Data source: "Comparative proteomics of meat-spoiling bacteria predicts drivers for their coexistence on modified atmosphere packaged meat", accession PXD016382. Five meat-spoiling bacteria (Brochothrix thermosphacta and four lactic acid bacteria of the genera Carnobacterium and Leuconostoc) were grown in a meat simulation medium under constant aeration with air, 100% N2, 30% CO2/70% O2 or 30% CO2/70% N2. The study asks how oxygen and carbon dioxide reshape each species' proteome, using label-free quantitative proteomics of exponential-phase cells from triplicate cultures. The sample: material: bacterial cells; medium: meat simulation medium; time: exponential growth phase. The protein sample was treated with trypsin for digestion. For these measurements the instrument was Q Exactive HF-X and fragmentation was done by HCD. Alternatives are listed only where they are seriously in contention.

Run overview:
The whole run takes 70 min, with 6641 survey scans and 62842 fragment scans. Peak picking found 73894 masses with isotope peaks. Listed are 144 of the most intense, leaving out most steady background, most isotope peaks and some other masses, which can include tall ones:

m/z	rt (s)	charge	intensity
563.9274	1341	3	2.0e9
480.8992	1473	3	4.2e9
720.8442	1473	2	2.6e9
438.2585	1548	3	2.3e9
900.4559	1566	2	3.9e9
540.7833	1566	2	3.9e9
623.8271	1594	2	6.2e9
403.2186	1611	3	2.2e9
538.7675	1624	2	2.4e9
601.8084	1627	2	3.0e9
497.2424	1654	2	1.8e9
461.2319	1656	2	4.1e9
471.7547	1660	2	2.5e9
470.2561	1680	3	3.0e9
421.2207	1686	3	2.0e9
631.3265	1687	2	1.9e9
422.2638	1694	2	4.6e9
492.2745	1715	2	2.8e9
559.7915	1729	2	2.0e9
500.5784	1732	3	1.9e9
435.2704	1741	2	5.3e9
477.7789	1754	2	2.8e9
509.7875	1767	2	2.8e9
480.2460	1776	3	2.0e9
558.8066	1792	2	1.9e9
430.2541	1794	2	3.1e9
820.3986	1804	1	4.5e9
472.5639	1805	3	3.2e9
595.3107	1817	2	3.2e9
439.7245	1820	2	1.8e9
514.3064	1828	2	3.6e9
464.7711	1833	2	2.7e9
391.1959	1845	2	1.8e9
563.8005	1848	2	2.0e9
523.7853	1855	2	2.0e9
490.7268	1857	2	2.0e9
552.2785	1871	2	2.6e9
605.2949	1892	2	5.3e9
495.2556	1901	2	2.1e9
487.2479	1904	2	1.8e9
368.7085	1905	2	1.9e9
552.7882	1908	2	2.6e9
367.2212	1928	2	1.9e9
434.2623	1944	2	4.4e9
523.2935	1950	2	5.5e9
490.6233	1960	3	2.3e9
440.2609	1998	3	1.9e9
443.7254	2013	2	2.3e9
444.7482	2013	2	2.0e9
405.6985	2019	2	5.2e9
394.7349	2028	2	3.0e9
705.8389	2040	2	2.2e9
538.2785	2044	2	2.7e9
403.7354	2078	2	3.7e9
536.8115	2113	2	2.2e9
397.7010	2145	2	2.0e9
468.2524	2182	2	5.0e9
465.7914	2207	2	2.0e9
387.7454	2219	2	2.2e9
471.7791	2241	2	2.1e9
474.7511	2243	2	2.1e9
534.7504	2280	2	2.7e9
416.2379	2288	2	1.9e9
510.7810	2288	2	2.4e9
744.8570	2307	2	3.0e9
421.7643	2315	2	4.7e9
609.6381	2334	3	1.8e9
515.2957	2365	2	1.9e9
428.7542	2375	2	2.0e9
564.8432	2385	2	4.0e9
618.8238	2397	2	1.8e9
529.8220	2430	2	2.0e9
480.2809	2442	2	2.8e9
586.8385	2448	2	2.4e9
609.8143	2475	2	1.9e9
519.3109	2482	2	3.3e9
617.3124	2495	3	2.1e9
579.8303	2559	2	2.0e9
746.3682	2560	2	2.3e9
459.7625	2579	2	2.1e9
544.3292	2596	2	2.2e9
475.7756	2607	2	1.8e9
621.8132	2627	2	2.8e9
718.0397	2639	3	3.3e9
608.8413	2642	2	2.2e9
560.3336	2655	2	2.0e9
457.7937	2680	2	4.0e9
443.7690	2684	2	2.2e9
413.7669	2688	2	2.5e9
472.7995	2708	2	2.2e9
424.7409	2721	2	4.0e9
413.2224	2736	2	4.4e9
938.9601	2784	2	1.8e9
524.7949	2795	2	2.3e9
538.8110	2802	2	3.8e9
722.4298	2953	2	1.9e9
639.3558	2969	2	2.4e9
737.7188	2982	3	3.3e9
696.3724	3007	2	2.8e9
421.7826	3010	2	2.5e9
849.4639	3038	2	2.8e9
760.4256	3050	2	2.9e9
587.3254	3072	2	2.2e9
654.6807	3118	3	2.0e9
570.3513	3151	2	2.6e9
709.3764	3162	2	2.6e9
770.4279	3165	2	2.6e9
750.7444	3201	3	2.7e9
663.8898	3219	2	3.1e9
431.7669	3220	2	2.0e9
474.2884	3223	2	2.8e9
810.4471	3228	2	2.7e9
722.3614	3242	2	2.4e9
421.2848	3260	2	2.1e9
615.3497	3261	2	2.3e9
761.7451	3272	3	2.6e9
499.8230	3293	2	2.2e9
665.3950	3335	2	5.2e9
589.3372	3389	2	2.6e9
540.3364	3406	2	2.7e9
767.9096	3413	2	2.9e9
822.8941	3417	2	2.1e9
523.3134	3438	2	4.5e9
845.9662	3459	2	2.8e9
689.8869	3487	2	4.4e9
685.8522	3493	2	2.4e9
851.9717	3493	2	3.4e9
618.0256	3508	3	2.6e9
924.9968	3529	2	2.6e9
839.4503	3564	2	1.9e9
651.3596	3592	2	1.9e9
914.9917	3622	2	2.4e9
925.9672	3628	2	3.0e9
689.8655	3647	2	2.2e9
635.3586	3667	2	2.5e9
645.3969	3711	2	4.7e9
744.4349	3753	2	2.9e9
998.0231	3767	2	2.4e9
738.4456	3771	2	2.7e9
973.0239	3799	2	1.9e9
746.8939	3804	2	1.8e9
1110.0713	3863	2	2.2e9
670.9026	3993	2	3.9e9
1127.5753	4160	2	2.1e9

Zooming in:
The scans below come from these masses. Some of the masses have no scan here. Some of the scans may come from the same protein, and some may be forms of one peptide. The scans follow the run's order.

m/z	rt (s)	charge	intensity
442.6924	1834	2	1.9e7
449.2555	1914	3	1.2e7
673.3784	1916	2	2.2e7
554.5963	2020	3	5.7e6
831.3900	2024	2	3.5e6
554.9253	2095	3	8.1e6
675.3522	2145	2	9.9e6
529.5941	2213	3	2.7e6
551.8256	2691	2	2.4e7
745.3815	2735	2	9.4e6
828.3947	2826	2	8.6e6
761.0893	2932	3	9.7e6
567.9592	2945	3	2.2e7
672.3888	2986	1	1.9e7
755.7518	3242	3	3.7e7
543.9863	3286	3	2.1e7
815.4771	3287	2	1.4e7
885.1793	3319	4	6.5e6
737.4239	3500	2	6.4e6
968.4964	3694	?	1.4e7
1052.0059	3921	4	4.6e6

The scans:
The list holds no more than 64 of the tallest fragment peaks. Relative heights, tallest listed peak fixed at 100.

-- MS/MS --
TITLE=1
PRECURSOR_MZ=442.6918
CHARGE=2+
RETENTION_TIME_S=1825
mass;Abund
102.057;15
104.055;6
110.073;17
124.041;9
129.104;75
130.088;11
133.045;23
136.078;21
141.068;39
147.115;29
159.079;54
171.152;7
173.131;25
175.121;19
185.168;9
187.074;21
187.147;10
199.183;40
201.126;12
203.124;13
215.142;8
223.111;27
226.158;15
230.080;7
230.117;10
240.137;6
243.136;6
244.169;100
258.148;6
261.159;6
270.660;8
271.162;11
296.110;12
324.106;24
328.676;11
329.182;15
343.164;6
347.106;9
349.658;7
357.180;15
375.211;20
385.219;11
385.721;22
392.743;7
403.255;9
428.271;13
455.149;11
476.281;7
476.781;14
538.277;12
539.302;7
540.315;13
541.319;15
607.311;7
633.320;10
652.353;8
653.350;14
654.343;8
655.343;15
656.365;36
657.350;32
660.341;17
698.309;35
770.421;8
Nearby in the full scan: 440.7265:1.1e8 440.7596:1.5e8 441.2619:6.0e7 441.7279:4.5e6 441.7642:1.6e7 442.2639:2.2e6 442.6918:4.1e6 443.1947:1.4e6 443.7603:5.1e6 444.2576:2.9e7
Annotation: y1 +K 147.115, y2 +P 244.169, y3 +M 375.211, y4 +Y 538.277, y5 +C[Carbamidomethyl] 698.309, y5^2 349.658, b2 +GE 187.074, b3 +C[Carbamidomethyl] 347.106, y1-H2O 129.104, y1-NH3 130.088, y2-H2O 226.158, a2 159.079, int C[Carbamidomethyl]YM 455.149, imm E 102.057, imm M 104.055, imm C(cam) 133.045, imm Y 136.078
Hits:
- GEC[Carbamidomethyl]YMPK [99%]

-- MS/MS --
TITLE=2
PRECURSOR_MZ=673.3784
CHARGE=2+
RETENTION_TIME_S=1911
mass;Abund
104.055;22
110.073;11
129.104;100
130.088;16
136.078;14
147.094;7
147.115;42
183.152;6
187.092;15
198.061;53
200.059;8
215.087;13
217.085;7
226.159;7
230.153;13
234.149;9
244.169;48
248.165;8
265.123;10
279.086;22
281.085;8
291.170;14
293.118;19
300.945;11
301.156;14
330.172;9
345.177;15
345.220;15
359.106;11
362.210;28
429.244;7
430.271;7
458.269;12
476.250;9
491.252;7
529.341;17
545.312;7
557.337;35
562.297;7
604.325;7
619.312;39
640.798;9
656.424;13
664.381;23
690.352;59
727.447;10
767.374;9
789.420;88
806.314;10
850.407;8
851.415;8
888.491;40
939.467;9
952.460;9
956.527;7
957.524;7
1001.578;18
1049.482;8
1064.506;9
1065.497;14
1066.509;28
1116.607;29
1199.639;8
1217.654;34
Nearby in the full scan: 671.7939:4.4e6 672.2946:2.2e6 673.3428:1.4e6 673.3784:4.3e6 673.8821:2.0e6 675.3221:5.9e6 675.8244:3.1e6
Annotation: y1 +K 147.115, y2 +S 234.149, y3 +G 291.170, y4 +A 362.210, y5 +E 491.252, y6 +A 562.297, y7 +G 619.312, y8 +A 690.352, y9 +V 789.420, y10 +V 888.491, y11 +L 1001.578, y12 +D 1116.607, y13 +T 1217.654, b2 +KT 230.153, b4 +DL 458.269, b5 +V 557.337, b7 +VA 727.447, b13 1199.639, y1-H2O 129.104, y1-NH3 130.088, y7-H2O^2 301.156, a4 430.271, a5 529.341, int TD 217.085, int TDL 330.172, int TDLV 429.244
Hits:
- KTDLVVAGAEAGSK [99%]

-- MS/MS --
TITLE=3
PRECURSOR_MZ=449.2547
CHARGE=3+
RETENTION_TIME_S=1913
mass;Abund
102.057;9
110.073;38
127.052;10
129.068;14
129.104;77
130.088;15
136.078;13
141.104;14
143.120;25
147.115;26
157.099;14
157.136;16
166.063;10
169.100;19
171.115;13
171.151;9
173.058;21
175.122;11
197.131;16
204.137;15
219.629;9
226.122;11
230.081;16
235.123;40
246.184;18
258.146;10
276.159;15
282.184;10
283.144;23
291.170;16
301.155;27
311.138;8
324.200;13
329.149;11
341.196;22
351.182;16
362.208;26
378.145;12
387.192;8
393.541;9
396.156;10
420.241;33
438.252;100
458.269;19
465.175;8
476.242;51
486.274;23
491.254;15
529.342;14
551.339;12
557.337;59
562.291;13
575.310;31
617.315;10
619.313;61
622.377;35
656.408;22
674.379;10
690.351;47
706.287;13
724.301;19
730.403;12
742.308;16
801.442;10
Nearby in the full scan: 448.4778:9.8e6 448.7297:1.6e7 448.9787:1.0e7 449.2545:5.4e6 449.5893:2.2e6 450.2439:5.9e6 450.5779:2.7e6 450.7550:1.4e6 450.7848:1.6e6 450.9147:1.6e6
The same neutral mass as scan 2, at another charge and at about the same time. Recurring here: scan 2's b5, y1, y3, y4, y5, y6, y7 and y8.
Annotation: y1 +K 147.115, y3 +GS 291.170, y4 +A 362.208, y5 +E 491.254, y6 +A 562.291, y7 +G 619.313, y8 +A 690.351, b4 458.269, b5 +V 557.337, b6 +V 656.408, y1-H2O 129.104, y1-NH3 130.088, y7-H2O^2 301.155, a5 529.342, int AGAE 329.149, imm E 102.057
Hits:
- KTDLVVAGAEAGSK [99%]

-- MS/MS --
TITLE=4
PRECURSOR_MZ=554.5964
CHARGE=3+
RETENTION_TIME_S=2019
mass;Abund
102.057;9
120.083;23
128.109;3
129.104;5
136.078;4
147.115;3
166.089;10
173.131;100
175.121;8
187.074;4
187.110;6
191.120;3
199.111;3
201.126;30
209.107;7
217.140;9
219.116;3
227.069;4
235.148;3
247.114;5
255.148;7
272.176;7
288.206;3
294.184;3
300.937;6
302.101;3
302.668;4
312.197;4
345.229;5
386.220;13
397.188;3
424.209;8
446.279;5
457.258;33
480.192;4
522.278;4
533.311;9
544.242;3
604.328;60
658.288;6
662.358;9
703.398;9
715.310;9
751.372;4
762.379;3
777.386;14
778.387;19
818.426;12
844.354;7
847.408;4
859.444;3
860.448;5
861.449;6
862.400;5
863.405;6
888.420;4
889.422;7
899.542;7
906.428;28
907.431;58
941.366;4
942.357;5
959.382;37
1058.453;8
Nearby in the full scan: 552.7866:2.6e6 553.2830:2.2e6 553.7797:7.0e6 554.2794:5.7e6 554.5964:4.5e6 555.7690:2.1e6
Annotation: y1 +R 175.121, y2 +P 272.176, y3 +N 386.220, y4 +A 457.258, y5 +F 604.328, y5^2 302.668, y6 +V 703.398, y7 +D 818.426, b4 544.242, b5 +N 658.288, b6 +G 715.310, b7 +E 844.354, b8 +D 959.382, b8^2 480.192, b9 +V 1058.453, y2-NH3 255.148, b3-H2O 397.188, b8-H2O 941.366, b8-NH3 942.357, a1 102.057, int GED 302.101, imm F 120.083
Hits:
- EREENGEDVFANPR [99%]

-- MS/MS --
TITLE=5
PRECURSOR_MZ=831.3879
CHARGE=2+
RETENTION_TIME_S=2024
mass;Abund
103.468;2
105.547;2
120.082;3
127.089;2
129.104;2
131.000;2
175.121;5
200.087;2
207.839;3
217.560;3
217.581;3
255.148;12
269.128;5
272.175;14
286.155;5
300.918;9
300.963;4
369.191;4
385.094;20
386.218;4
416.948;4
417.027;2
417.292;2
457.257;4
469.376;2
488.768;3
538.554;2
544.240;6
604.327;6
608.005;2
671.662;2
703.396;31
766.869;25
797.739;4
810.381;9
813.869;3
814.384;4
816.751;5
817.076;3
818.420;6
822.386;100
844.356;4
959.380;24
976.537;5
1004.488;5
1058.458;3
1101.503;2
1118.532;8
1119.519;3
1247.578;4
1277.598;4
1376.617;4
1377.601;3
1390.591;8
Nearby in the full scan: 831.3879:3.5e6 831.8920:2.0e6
Same neutral mass as scan 4, in a different charge state and at about the same time. The peaks in common include scan 4's b9, y1, y2, y3, y4, y5, y6 and y7.
Annotation: y1 +R 175.121, y2 +P 272.175, y3 +N 386.218, y4 +A 457.257, y5 +F 604.327, y6 +V 703.396, y7 +D 818.420, y9 +GE 1004.488, y10 +N 1118.532, y11 +E 1247.578, y12 +E 1376.617, y13^2 +R 766.869, b2 +ER 286.155, b4 +EE 544.240, b7 +NGE 844.356, b8 +D 959.380, b9 +V 1058.458, b12 +FAN 1390.591, y2-NH3 255.148, y3-NH3 369.191, y10-NH3 1101.503, b2-NH3 269.128, precursor-H2O^2 822.386, imm F 120.082
Hits:
- EREENGEDVFANPR [99%]

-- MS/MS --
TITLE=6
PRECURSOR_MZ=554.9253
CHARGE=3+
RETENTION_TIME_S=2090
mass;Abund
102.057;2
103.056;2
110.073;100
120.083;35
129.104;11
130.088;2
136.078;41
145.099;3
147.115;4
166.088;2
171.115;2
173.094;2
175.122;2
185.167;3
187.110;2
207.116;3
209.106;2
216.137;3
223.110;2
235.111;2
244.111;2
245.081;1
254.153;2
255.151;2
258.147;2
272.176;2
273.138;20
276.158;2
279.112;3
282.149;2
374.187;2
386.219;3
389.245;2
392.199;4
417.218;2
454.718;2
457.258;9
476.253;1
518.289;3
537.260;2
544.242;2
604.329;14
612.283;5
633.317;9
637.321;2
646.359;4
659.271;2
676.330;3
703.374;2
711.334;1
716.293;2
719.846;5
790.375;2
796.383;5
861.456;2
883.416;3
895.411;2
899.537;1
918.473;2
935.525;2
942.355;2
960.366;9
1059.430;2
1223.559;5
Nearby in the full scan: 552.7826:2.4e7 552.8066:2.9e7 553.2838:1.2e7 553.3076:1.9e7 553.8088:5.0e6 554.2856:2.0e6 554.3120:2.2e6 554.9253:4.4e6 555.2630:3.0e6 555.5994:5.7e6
Relative to scan 4, this peptide measures about 0.99 Da heavier. The peaks in common include scan 4's b4, y1, y2, y3, y4 and y5. Moved by the same mass: scan 4's b5 to 659.271, b6 to 716.293, b8 to 960.366, b9 to 1059.430.
Annotation: y1 +R 175.122, y2 +P 272.176, y3 +N 386.219, y4 +A 457.258, y5 +F 604.329, b4 544.242, b5 +N[Deamidated] 659.271, b6 +G 716.293, b8 +ED 960.366, b9 +V 1059.430, y2-NH3 255.151, b8-H2O 942.355, a1 102.057, imm F 120.083
Hits:
- EREEN[Deamidated]GEDVFANPR [98%]

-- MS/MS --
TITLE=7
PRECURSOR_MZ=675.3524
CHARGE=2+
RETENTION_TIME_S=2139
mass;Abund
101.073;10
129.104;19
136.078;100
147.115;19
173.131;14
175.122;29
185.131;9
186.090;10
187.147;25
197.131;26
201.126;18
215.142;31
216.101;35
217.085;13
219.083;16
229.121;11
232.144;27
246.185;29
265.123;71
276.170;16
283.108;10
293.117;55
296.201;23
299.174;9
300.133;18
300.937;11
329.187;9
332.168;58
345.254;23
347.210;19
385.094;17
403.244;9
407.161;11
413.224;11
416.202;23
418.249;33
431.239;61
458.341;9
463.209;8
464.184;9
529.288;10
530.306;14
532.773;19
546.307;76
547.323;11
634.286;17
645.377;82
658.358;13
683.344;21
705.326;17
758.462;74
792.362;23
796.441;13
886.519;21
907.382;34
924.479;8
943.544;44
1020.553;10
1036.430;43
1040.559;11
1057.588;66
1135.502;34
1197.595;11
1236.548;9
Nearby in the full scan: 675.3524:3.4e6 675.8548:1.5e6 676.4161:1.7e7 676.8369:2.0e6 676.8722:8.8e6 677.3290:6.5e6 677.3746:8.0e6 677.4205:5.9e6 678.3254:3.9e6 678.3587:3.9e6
Annotation: y1 +R 175.122, y2 +T 276.170, y3 +A 347.210, y4 +A 418.249, y5 +Q 546.307, y6 +V 645.377, y7 +L 758.462, y8 +Q 886.519, y9 +G 943.544, y10 +N 1057.588, b2 +YE 293.117, b3 +N 407.161, b4 +G 464.184, b6 +QL 705.326, y10-NH3 1040.559, a2 265.123, int GQ 186.090, int GQL 299.174, int NGQ 300.133, imm Q 101.073, imm Y 136.078
Hits:
- YENGQLVQAATR [99%]
Likely co-fragmented peptide: ITVEDSASENER, 2+, precursor 675.32. Ions: b2 215.142, y5 634.286, y7 792.362, y8 907.382, y9 1036.430, y10 1135.502, y11 1236.548

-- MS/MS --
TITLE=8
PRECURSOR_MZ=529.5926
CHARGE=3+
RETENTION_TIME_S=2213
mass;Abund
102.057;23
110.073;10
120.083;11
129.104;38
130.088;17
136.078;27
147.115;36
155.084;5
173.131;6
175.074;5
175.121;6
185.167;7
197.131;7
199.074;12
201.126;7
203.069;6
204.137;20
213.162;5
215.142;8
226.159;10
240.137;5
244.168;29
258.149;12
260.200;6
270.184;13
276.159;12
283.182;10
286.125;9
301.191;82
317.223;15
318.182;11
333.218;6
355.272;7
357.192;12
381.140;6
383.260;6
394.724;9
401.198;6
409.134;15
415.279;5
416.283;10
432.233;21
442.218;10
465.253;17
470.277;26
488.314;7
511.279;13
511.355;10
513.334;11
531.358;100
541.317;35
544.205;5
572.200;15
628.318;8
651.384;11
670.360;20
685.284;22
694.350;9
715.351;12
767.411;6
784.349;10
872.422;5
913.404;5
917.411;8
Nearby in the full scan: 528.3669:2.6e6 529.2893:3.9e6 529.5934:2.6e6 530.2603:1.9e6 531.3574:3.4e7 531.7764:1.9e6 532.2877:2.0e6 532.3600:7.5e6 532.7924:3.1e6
Annotation: y1 +K 147.115, y2 +G 204.137, y3 +N 318.182, y4 +F 465.253, y5 +Y 628.318, y6 +S 715.351, y8 +SD 917.411, b3 +RAE 357.192, b4 +L 470.277, b5 +A 541.317, b6 +E 670.360, b8 +SD 872.422, y1-H2O 129.104, y1-NH3 130.088, imm E 102.057, imm F 120.083, imm Y 136.078
Hits:
- RAELAESDSYFNGK [99%]

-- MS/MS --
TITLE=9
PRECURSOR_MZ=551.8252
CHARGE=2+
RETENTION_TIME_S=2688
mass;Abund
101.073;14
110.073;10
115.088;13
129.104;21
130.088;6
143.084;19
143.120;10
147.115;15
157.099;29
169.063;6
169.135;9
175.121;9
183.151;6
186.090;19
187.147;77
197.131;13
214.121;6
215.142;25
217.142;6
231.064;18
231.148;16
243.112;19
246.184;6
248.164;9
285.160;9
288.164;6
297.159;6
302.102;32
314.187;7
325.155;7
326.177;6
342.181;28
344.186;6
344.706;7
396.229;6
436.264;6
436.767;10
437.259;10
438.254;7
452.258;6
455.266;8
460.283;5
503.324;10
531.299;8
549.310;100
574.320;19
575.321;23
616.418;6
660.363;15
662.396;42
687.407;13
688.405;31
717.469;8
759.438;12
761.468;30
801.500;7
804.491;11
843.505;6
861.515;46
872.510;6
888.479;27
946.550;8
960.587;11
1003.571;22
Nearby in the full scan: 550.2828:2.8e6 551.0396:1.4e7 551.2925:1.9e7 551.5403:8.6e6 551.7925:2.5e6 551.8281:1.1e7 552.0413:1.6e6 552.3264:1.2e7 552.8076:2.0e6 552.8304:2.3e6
Annotation: y1 +K 147.115, y2 +T 248.164, y4 +GF 452.258, y5 +P 549.310, y6 +L 662.396, y7 +V 761.468, y9 +GQ 946.550, y10 +G 1003.571, b2 +VG 157.099, b3 +G 214.121, b4 +Q 342.181, y1-NH3 130.088, y5-H2O 531.299, y8-H2O^2 436.264, b4-NH3 325.155, a2 129.104, a4 314.187, int GGQ 243.112, int GQV 285.160, imm Q 101.073
Hits:
- VGGQVLPGFTK [99%]
Likely co-fragmented peptide: AAVGSTLSGIVK, 2+, precursor 551.83. Ions: b2 143.084, y2 246.184, y5 503.324, y8 804.491, y9 861.515, y10 960.587

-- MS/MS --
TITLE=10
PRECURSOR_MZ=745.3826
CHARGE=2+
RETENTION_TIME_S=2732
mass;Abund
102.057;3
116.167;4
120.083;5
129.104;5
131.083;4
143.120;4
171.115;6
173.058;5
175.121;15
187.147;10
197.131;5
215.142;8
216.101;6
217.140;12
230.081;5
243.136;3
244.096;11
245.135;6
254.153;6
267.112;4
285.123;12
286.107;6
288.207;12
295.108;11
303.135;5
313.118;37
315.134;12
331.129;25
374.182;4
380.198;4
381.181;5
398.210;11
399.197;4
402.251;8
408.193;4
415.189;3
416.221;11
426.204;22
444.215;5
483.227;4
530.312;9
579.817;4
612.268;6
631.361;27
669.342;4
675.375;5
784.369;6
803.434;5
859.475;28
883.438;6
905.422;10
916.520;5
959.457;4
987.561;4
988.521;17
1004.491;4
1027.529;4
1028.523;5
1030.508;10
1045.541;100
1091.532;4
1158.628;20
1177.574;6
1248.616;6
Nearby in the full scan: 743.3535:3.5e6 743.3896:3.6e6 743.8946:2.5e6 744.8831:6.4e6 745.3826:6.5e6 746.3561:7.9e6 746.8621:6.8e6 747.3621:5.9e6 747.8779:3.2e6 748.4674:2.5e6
Annotation: y1 +R 175.121, y2 +I 288.207, y3 +N 402.251, y4 +Q 530.312, y5 +T 631.361, y7 +DI 859.475, y8 +E 988.521, y9 +G 1045.541, y10 +I 1158.628, y10^2 579.817, b2 +GD 173.058, b3 +G 230.081, b4 +T 331.129, b5 +I 444.215, y9-H2O 1027.529, y9-NH3 1028.523, b4-H2O 313.118, b5-H2O 426.204, b6-H2O 483.227, b7-H2O 612.268, a4 303.135, a5 416.221, int IG-CO 143.120, int IG 171.115, int TI-CO 187.147, int TI-H2O 197.131, int TI 215.142, int IGED 415.189, imm E 102.057
Hits:
- GDGTIGEDITQNIR at M+1 [99%]

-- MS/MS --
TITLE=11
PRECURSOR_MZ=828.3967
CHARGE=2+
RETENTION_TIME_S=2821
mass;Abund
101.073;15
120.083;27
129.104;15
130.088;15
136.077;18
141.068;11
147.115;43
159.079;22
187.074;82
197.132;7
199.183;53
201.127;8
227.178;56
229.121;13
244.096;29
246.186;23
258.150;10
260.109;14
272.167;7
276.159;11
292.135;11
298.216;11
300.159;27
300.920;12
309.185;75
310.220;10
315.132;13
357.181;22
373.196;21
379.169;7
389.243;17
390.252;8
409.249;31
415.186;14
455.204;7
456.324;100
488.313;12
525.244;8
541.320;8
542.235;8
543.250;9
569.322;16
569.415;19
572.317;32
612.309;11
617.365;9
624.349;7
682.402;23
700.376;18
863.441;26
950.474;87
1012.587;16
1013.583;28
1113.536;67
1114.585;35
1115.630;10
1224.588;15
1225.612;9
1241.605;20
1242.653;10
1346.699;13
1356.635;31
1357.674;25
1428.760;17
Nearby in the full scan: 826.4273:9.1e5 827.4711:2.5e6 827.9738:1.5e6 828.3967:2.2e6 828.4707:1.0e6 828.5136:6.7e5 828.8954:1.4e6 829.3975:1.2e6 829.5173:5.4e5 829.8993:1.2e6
Annotation: y1 +K 147.115, y2 +V 246.186, y3 +Y 409.249, y4 +Y 572.317, y5 +Q 700.376, y6 +Y 863.441, y7 +S 950.474, y8 +Y 1113.536, y9 +Q 1241.605, y10 +D 1356.635, b2 +GE 187.074, b3 +L 300.159, b4 +D 415.186, b5 +Q 543.250, y1-H2O 129.104, y1-NH3 130.088, y9-NH3 1224.588, b5-H2O 525.244, a2 159.079, a3 272.167, int LDQ 357.181, int QYS 379.169, int QYSY 542.235, imm Q 101.073, imm Y 136.077
Hits:
- GELDQYSYQYYVK [99%]
Likely co-fragmented peptide: ILADQTGQPIEVIEK, 2+, precursor 827.47. Ions: b2 227.178, y2 276.159, b3 298.216, y3 389.243, y4 488.313, y9 1012.587

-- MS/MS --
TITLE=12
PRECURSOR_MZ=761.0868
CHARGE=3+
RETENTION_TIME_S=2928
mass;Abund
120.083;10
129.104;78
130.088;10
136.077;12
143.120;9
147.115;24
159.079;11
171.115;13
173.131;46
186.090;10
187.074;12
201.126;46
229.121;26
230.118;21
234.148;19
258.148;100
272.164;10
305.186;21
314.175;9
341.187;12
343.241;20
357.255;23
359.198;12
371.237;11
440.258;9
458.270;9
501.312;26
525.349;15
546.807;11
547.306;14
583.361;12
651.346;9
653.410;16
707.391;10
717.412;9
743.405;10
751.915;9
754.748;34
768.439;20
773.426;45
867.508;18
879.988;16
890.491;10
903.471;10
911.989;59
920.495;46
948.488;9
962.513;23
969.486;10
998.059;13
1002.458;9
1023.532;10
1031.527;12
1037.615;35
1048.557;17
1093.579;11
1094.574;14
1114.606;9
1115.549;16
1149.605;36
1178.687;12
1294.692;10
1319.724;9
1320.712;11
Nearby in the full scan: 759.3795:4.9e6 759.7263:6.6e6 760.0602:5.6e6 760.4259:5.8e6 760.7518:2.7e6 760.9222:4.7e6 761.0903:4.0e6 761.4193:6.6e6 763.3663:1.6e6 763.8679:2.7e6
Annotation: y11 1178.687, y17^2 911.989, y18^2 +T 962.513, b2 +TG 159.079, b3 +V 258.148, b5 +VT 458.270, y17-CH4SO^2 879.988, y17-NH3^2 903.471, b5-H2O 440.258, precursor-H2O^3 754.748, int AGT 230.118, int GTTV 359.198
Hits:
- TGVVTPTAIM[Oxidation]DPVHLAGTTVQR at M+1 [40%]

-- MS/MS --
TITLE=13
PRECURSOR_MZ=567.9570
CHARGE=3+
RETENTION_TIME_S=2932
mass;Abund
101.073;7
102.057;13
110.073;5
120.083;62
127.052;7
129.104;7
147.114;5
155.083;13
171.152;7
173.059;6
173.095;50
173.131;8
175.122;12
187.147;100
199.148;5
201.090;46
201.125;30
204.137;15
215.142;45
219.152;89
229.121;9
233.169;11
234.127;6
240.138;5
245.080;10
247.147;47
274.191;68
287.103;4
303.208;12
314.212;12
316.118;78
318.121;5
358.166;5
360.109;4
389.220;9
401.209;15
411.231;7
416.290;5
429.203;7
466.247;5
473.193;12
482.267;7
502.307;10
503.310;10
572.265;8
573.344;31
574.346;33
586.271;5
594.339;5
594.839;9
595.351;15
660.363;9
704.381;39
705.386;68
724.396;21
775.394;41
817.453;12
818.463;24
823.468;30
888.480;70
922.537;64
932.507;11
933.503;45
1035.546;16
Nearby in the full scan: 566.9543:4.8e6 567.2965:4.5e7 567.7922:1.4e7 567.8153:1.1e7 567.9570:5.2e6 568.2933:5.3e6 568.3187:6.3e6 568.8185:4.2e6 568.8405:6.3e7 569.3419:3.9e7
Annotation: y1 +R 175.122, imm H 110.073, imm F 120.083
Hits:
- C[Carbamidomethyl]PAQITEGLSHFVSR [60%]

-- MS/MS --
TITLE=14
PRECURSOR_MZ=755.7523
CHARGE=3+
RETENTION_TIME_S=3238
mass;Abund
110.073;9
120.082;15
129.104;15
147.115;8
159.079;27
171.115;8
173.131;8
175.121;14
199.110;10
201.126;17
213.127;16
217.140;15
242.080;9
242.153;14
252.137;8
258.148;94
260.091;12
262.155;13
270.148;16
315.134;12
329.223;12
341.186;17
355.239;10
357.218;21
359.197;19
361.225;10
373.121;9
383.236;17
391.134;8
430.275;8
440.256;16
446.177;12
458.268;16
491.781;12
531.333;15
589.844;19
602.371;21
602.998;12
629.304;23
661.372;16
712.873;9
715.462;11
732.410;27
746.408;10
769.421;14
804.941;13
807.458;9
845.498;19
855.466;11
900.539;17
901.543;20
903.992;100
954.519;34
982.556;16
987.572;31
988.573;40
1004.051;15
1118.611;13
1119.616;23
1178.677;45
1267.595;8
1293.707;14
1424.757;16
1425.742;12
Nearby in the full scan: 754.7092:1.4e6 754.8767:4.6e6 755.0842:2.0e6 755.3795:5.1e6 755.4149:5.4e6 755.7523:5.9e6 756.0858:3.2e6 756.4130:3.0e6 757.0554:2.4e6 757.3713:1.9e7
Annotation: y1 +R 175.121, y6 661.372, y7 +A 732.410, y8 +L 845.498, y9 +H 982.556, y9^2 491.781, y11 +PV 1178.677, y11^2 589.844, y12 +D 1293.707, y13 +M 1424.757, y13^2 712.873, y14^2 +I 769.421, y15^2 +A 804.941, y16^2 +T 855.466, y17^2 +P 903.992, y18^2 +T 954.519, y19^2 +V 1004.051, b2 +TG 159.079, b3 +V 258.148, b4 +V 357.218, b5 +T 458.268, b5-H2O 440.256, a4 329.223, a5 430.275, int TP-CO 171.115, int VT-CO 173.131, int TP 199.110, int VT 201.126, int LAG 242.153, int PTA-H2O 252.137, int PTA 270.148, int GTTV 359.197, int PTAI 383.236, int PTAIMD 629.304, imm H 110.073
Hits:
- TGVVTPTAIMDPVHLAGTTVQR at M+1 [99%]

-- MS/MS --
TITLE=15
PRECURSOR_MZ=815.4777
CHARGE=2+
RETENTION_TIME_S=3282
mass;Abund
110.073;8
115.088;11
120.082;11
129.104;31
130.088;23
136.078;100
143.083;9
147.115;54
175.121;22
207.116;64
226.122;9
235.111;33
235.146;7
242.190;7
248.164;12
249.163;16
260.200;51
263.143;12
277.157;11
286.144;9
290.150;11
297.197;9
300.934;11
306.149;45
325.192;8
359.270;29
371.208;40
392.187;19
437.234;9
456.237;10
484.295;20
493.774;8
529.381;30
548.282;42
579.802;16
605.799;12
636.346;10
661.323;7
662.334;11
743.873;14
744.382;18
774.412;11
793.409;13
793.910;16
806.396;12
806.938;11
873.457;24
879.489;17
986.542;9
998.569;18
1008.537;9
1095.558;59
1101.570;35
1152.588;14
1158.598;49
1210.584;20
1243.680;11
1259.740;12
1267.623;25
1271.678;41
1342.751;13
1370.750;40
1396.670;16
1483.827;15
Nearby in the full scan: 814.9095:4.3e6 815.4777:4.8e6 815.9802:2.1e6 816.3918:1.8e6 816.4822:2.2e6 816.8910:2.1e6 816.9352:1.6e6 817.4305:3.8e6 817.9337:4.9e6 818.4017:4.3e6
Annotation: y1 +K 147.115, y2 +I 260.200, y3 +V 359.270, y5 +GI 529.381, y11 1259.740, b3 +RVD 371.208, b4 +L 484.295, b7 +PYE 873.457, b7^2 437.234, b8 +I 986.542, b8^2 493.774, b9 +D 1101.570, b10 +G 1158.598, b10^2 579.802, b11 +I 1271.678, b11^2 636.346, b12 +V 1370.750, b13 +I 1483.827, y1-H2O 129.104, y1-NH3 130.088, y2-H2O 242.190, a11 1243.680, a12 1342.751, int IDG 286.144, imm Y 136.078
Hits:
- RVDLPYEIDGIVIK [99%]

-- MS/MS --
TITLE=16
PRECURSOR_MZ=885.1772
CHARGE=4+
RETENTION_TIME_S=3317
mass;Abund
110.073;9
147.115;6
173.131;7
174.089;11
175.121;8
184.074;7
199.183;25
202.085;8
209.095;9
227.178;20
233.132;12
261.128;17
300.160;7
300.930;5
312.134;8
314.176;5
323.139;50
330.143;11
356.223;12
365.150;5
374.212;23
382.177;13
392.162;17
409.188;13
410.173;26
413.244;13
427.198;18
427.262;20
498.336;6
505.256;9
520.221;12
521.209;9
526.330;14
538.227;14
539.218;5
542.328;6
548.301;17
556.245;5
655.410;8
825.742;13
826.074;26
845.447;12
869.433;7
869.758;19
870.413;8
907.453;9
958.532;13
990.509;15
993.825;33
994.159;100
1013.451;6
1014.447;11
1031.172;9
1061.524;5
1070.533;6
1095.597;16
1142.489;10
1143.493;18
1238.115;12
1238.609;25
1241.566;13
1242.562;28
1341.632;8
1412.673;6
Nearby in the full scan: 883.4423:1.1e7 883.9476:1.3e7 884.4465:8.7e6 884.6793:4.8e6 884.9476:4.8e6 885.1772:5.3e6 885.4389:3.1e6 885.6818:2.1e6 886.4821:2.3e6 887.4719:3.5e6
Annotation: y1 +R 175.121, y7 845.447, y8 +L 958.532, y9 +H 1095.597, y9^2 548.301, y17^2 990.509, y18^2 +C[Carbamidomethyl] 1070.533, y21^2 +PTH 1238.115, y21^3 825.742, y22^3 +M 869.433, y25^3 +PYL 993.825, b5 556.245, y18-H2O^2 1061.524, b2-H2O 209.095, b3-H2O 323.139, b4-H2O 410.173, b5-H2O 538.227, b5-NH3 539.218, b11-NH3 1241.566, int EVA 300.160, int NSQ-H2O 312.134, int NSQ 330.143, int PYL 374.212, int EVAL 413.244, int PNSQ 427.198, int PYLM 505.256, imm H 110.073, y21^3 M+1 826.074, y25^3 M+1 994.159, y21^2 M+1 1238.609, b11-NH3 M+1 1242.562
Hits:
- EPNSQPYLMPTHC[Carbamidomethyl]PAC[Carbamidomethyl]QSELVHLEEEVALR at M+3 [80%]
- EPNSQ[Deamidated]PYLMPTHC[Carbamidomethyl]PAC[Carbamidomethyl]QSELVHLEEEVALR at M+2 [5%]
Deamidation and a 13C precursor both add about 1 Da.

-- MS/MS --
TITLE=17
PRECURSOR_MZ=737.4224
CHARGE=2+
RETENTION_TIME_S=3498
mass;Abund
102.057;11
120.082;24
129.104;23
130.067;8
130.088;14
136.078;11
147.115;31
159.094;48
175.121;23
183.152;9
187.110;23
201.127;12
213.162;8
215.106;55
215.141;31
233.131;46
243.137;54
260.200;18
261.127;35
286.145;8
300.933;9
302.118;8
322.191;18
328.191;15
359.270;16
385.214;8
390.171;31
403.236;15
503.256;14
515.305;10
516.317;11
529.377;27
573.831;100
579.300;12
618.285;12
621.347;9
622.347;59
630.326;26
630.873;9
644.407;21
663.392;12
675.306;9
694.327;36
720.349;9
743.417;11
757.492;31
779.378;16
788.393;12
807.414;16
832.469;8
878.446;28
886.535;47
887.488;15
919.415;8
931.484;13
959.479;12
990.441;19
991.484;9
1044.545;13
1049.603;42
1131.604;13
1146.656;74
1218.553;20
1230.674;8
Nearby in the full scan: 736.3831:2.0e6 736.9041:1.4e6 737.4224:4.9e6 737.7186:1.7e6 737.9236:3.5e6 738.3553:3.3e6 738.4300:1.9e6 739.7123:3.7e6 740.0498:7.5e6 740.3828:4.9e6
Relative to scan 15, the neutral mass is about 156.11 Da lighter. The peaks in common include that scan's y1, y2, y3 and y5. Moved by the same mass: scan 15's b4 to 328.191 (b3 here).
Annotation: y1 +K 147.115, y2 +I 260.200, y3 +V 359.270, y5 +GI 529.377, y6 +D 644.407, y7 +I 757.492, y8 +E 886.535, y9 +Y 1049.603, y10 +P 1146.656, y10^2 573.831, b2 +VD 215.106, b3 +L 328.191, y1-H2O 129.104, y1-NH3 130.088, a2 187.110, int IDG 286.145, int DGIV 385.214, int PYE 390.171, int LPYE 503.256, int PYEID 618.285, int PYEIDG 675.306, imm E 102.057, imm Y 136.078
Hits:
- VDLPYEIDGIVIK [99%]
Likely co-fragmented peptide: LGEHNIDVLEGNEQFINAAK, 3+, precursor 737.72. Ions: y4 403.236, y6 663.392, b7 779.378, b8 878.446

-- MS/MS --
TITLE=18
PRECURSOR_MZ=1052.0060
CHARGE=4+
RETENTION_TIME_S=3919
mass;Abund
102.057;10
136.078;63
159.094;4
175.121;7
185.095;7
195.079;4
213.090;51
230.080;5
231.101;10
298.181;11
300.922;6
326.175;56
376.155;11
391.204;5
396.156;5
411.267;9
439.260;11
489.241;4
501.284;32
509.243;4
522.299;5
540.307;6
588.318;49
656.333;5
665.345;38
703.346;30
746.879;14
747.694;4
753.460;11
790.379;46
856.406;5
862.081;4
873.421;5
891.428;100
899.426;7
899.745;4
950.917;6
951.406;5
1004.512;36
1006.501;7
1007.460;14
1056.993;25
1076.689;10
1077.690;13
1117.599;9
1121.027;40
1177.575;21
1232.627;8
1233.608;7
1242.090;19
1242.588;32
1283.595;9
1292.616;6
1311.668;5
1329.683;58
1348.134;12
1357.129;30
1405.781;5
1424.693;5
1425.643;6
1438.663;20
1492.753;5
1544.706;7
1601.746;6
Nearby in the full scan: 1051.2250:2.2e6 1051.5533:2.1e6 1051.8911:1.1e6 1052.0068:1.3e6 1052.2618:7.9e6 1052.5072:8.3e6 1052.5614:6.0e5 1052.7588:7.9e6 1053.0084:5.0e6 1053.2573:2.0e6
Annotation: y1 +R 175.121, y4 +PTQ 501.284, y5 +S 588.318, y6 +D 703.346, y7 +S 790.379, y8 +T 891.428, y9 +I 1004.512, y10 +L 1117.599, y11 +D 1232.627, y12 +P 1329.683, y12^2 665.345, y13 +Y 1492.753, y13^2 746.879, b2 +DN 230.080, b16^2 950.917, b17^2 +L 1007.460, b18^2 +V 1056.993, b19^2 +Q 1121.027, b20^2 +L 1177.575, b21^2 +E 1242.090, b22^2 +T 1292.616, b22^3 862.081, b23^2 +E 1357.129, b24^2 +Y 1438.663, b26^2 +PD 1544.706, y8-H2O 873.421, y12-H2O 1311.668, b4-H2O 396.156, b5-H2O 509.243, b23-H2O^2 1348.134, int PS 185.095, int PD 213.090, int ET 231.101, int PSI 298.181, int PDL 326.175, int YPD 376.155, int PDLI 439.260, int YPDL 489.241, int PDLIT 540.307, imm E 102.057, imm Y 136.078, b21^2 M+1 1242.588
Hits:
- DNPSISDHDYDVLYHELVQLETEYPDLITSDSPTQR [99%]

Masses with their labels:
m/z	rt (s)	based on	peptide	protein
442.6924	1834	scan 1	GEC[Carbamidomethyl]YMPK	ligA
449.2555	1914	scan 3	KTDLVVAGAEAGSK	ligA
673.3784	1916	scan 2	KTDLVVAGAEAGSK	ligA
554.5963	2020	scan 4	EREENGEDVFANPR	ligA
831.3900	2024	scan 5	EREENGEDVFANPR	ligA
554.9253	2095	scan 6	EREEN[Deamidated]GEDVFANPR	ligA
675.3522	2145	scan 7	YENGQLVQAATR	ligA
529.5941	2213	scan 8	RAELAESDSYFNGK	ligA
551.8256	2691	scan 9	VGGQVLPGFTK	ligA
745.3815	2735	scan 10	GDGTIGEDITQNIR at M+1	ligA
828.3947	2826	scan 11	GELDQYSYQYYVK	ligA
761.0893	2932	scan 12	TGVVTPTAIM[Oxidation]DPVHLAGTTVQR at M+1 (only a guess)	ligA, if the peptide is right
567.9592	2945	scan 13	C[Carbamidomethyl]PAQITEGLSHFVSR (uncertain)	ligA, if the peptide is right
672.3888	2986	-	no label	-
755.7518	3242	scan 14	TGVVTPTAIMDPVHLAGTTVQR at M+1	ligA
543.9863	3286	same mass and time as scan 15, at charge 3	RVDLPYEIDGIVIK	ligA
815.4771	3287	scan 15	RVDLPYEIDGIVIK	ligA
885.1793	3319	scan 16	EPNSQPYLMPTHC[Carbamidomethyl]PAC[Carbamidomethyl]QSELVHLEEEVALR at M+3 (uncertain)	ligA
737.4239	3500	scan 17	VDLPYEIDGIVIK	ligA
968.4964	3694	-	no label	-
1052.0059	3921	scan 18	DNPSISDHDYDVLYHELVQLETEYPDLITSDSPTQR	ligA

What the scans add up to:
- Scans 1, 2, 3, 4, 5, 6, 7, 8, 9, 10, 11, 14, 15, 16, 17 and 18: 13 peptides of DNA ligase (ligA, A0AAW9K8S4). These scans cover residues 19-78, 130-155, 174-180, 189-202, 278-291, 335-356, 397-426, 590-603 and 637-650 of its 678 residues. Scans 12 and 13 may belong here too.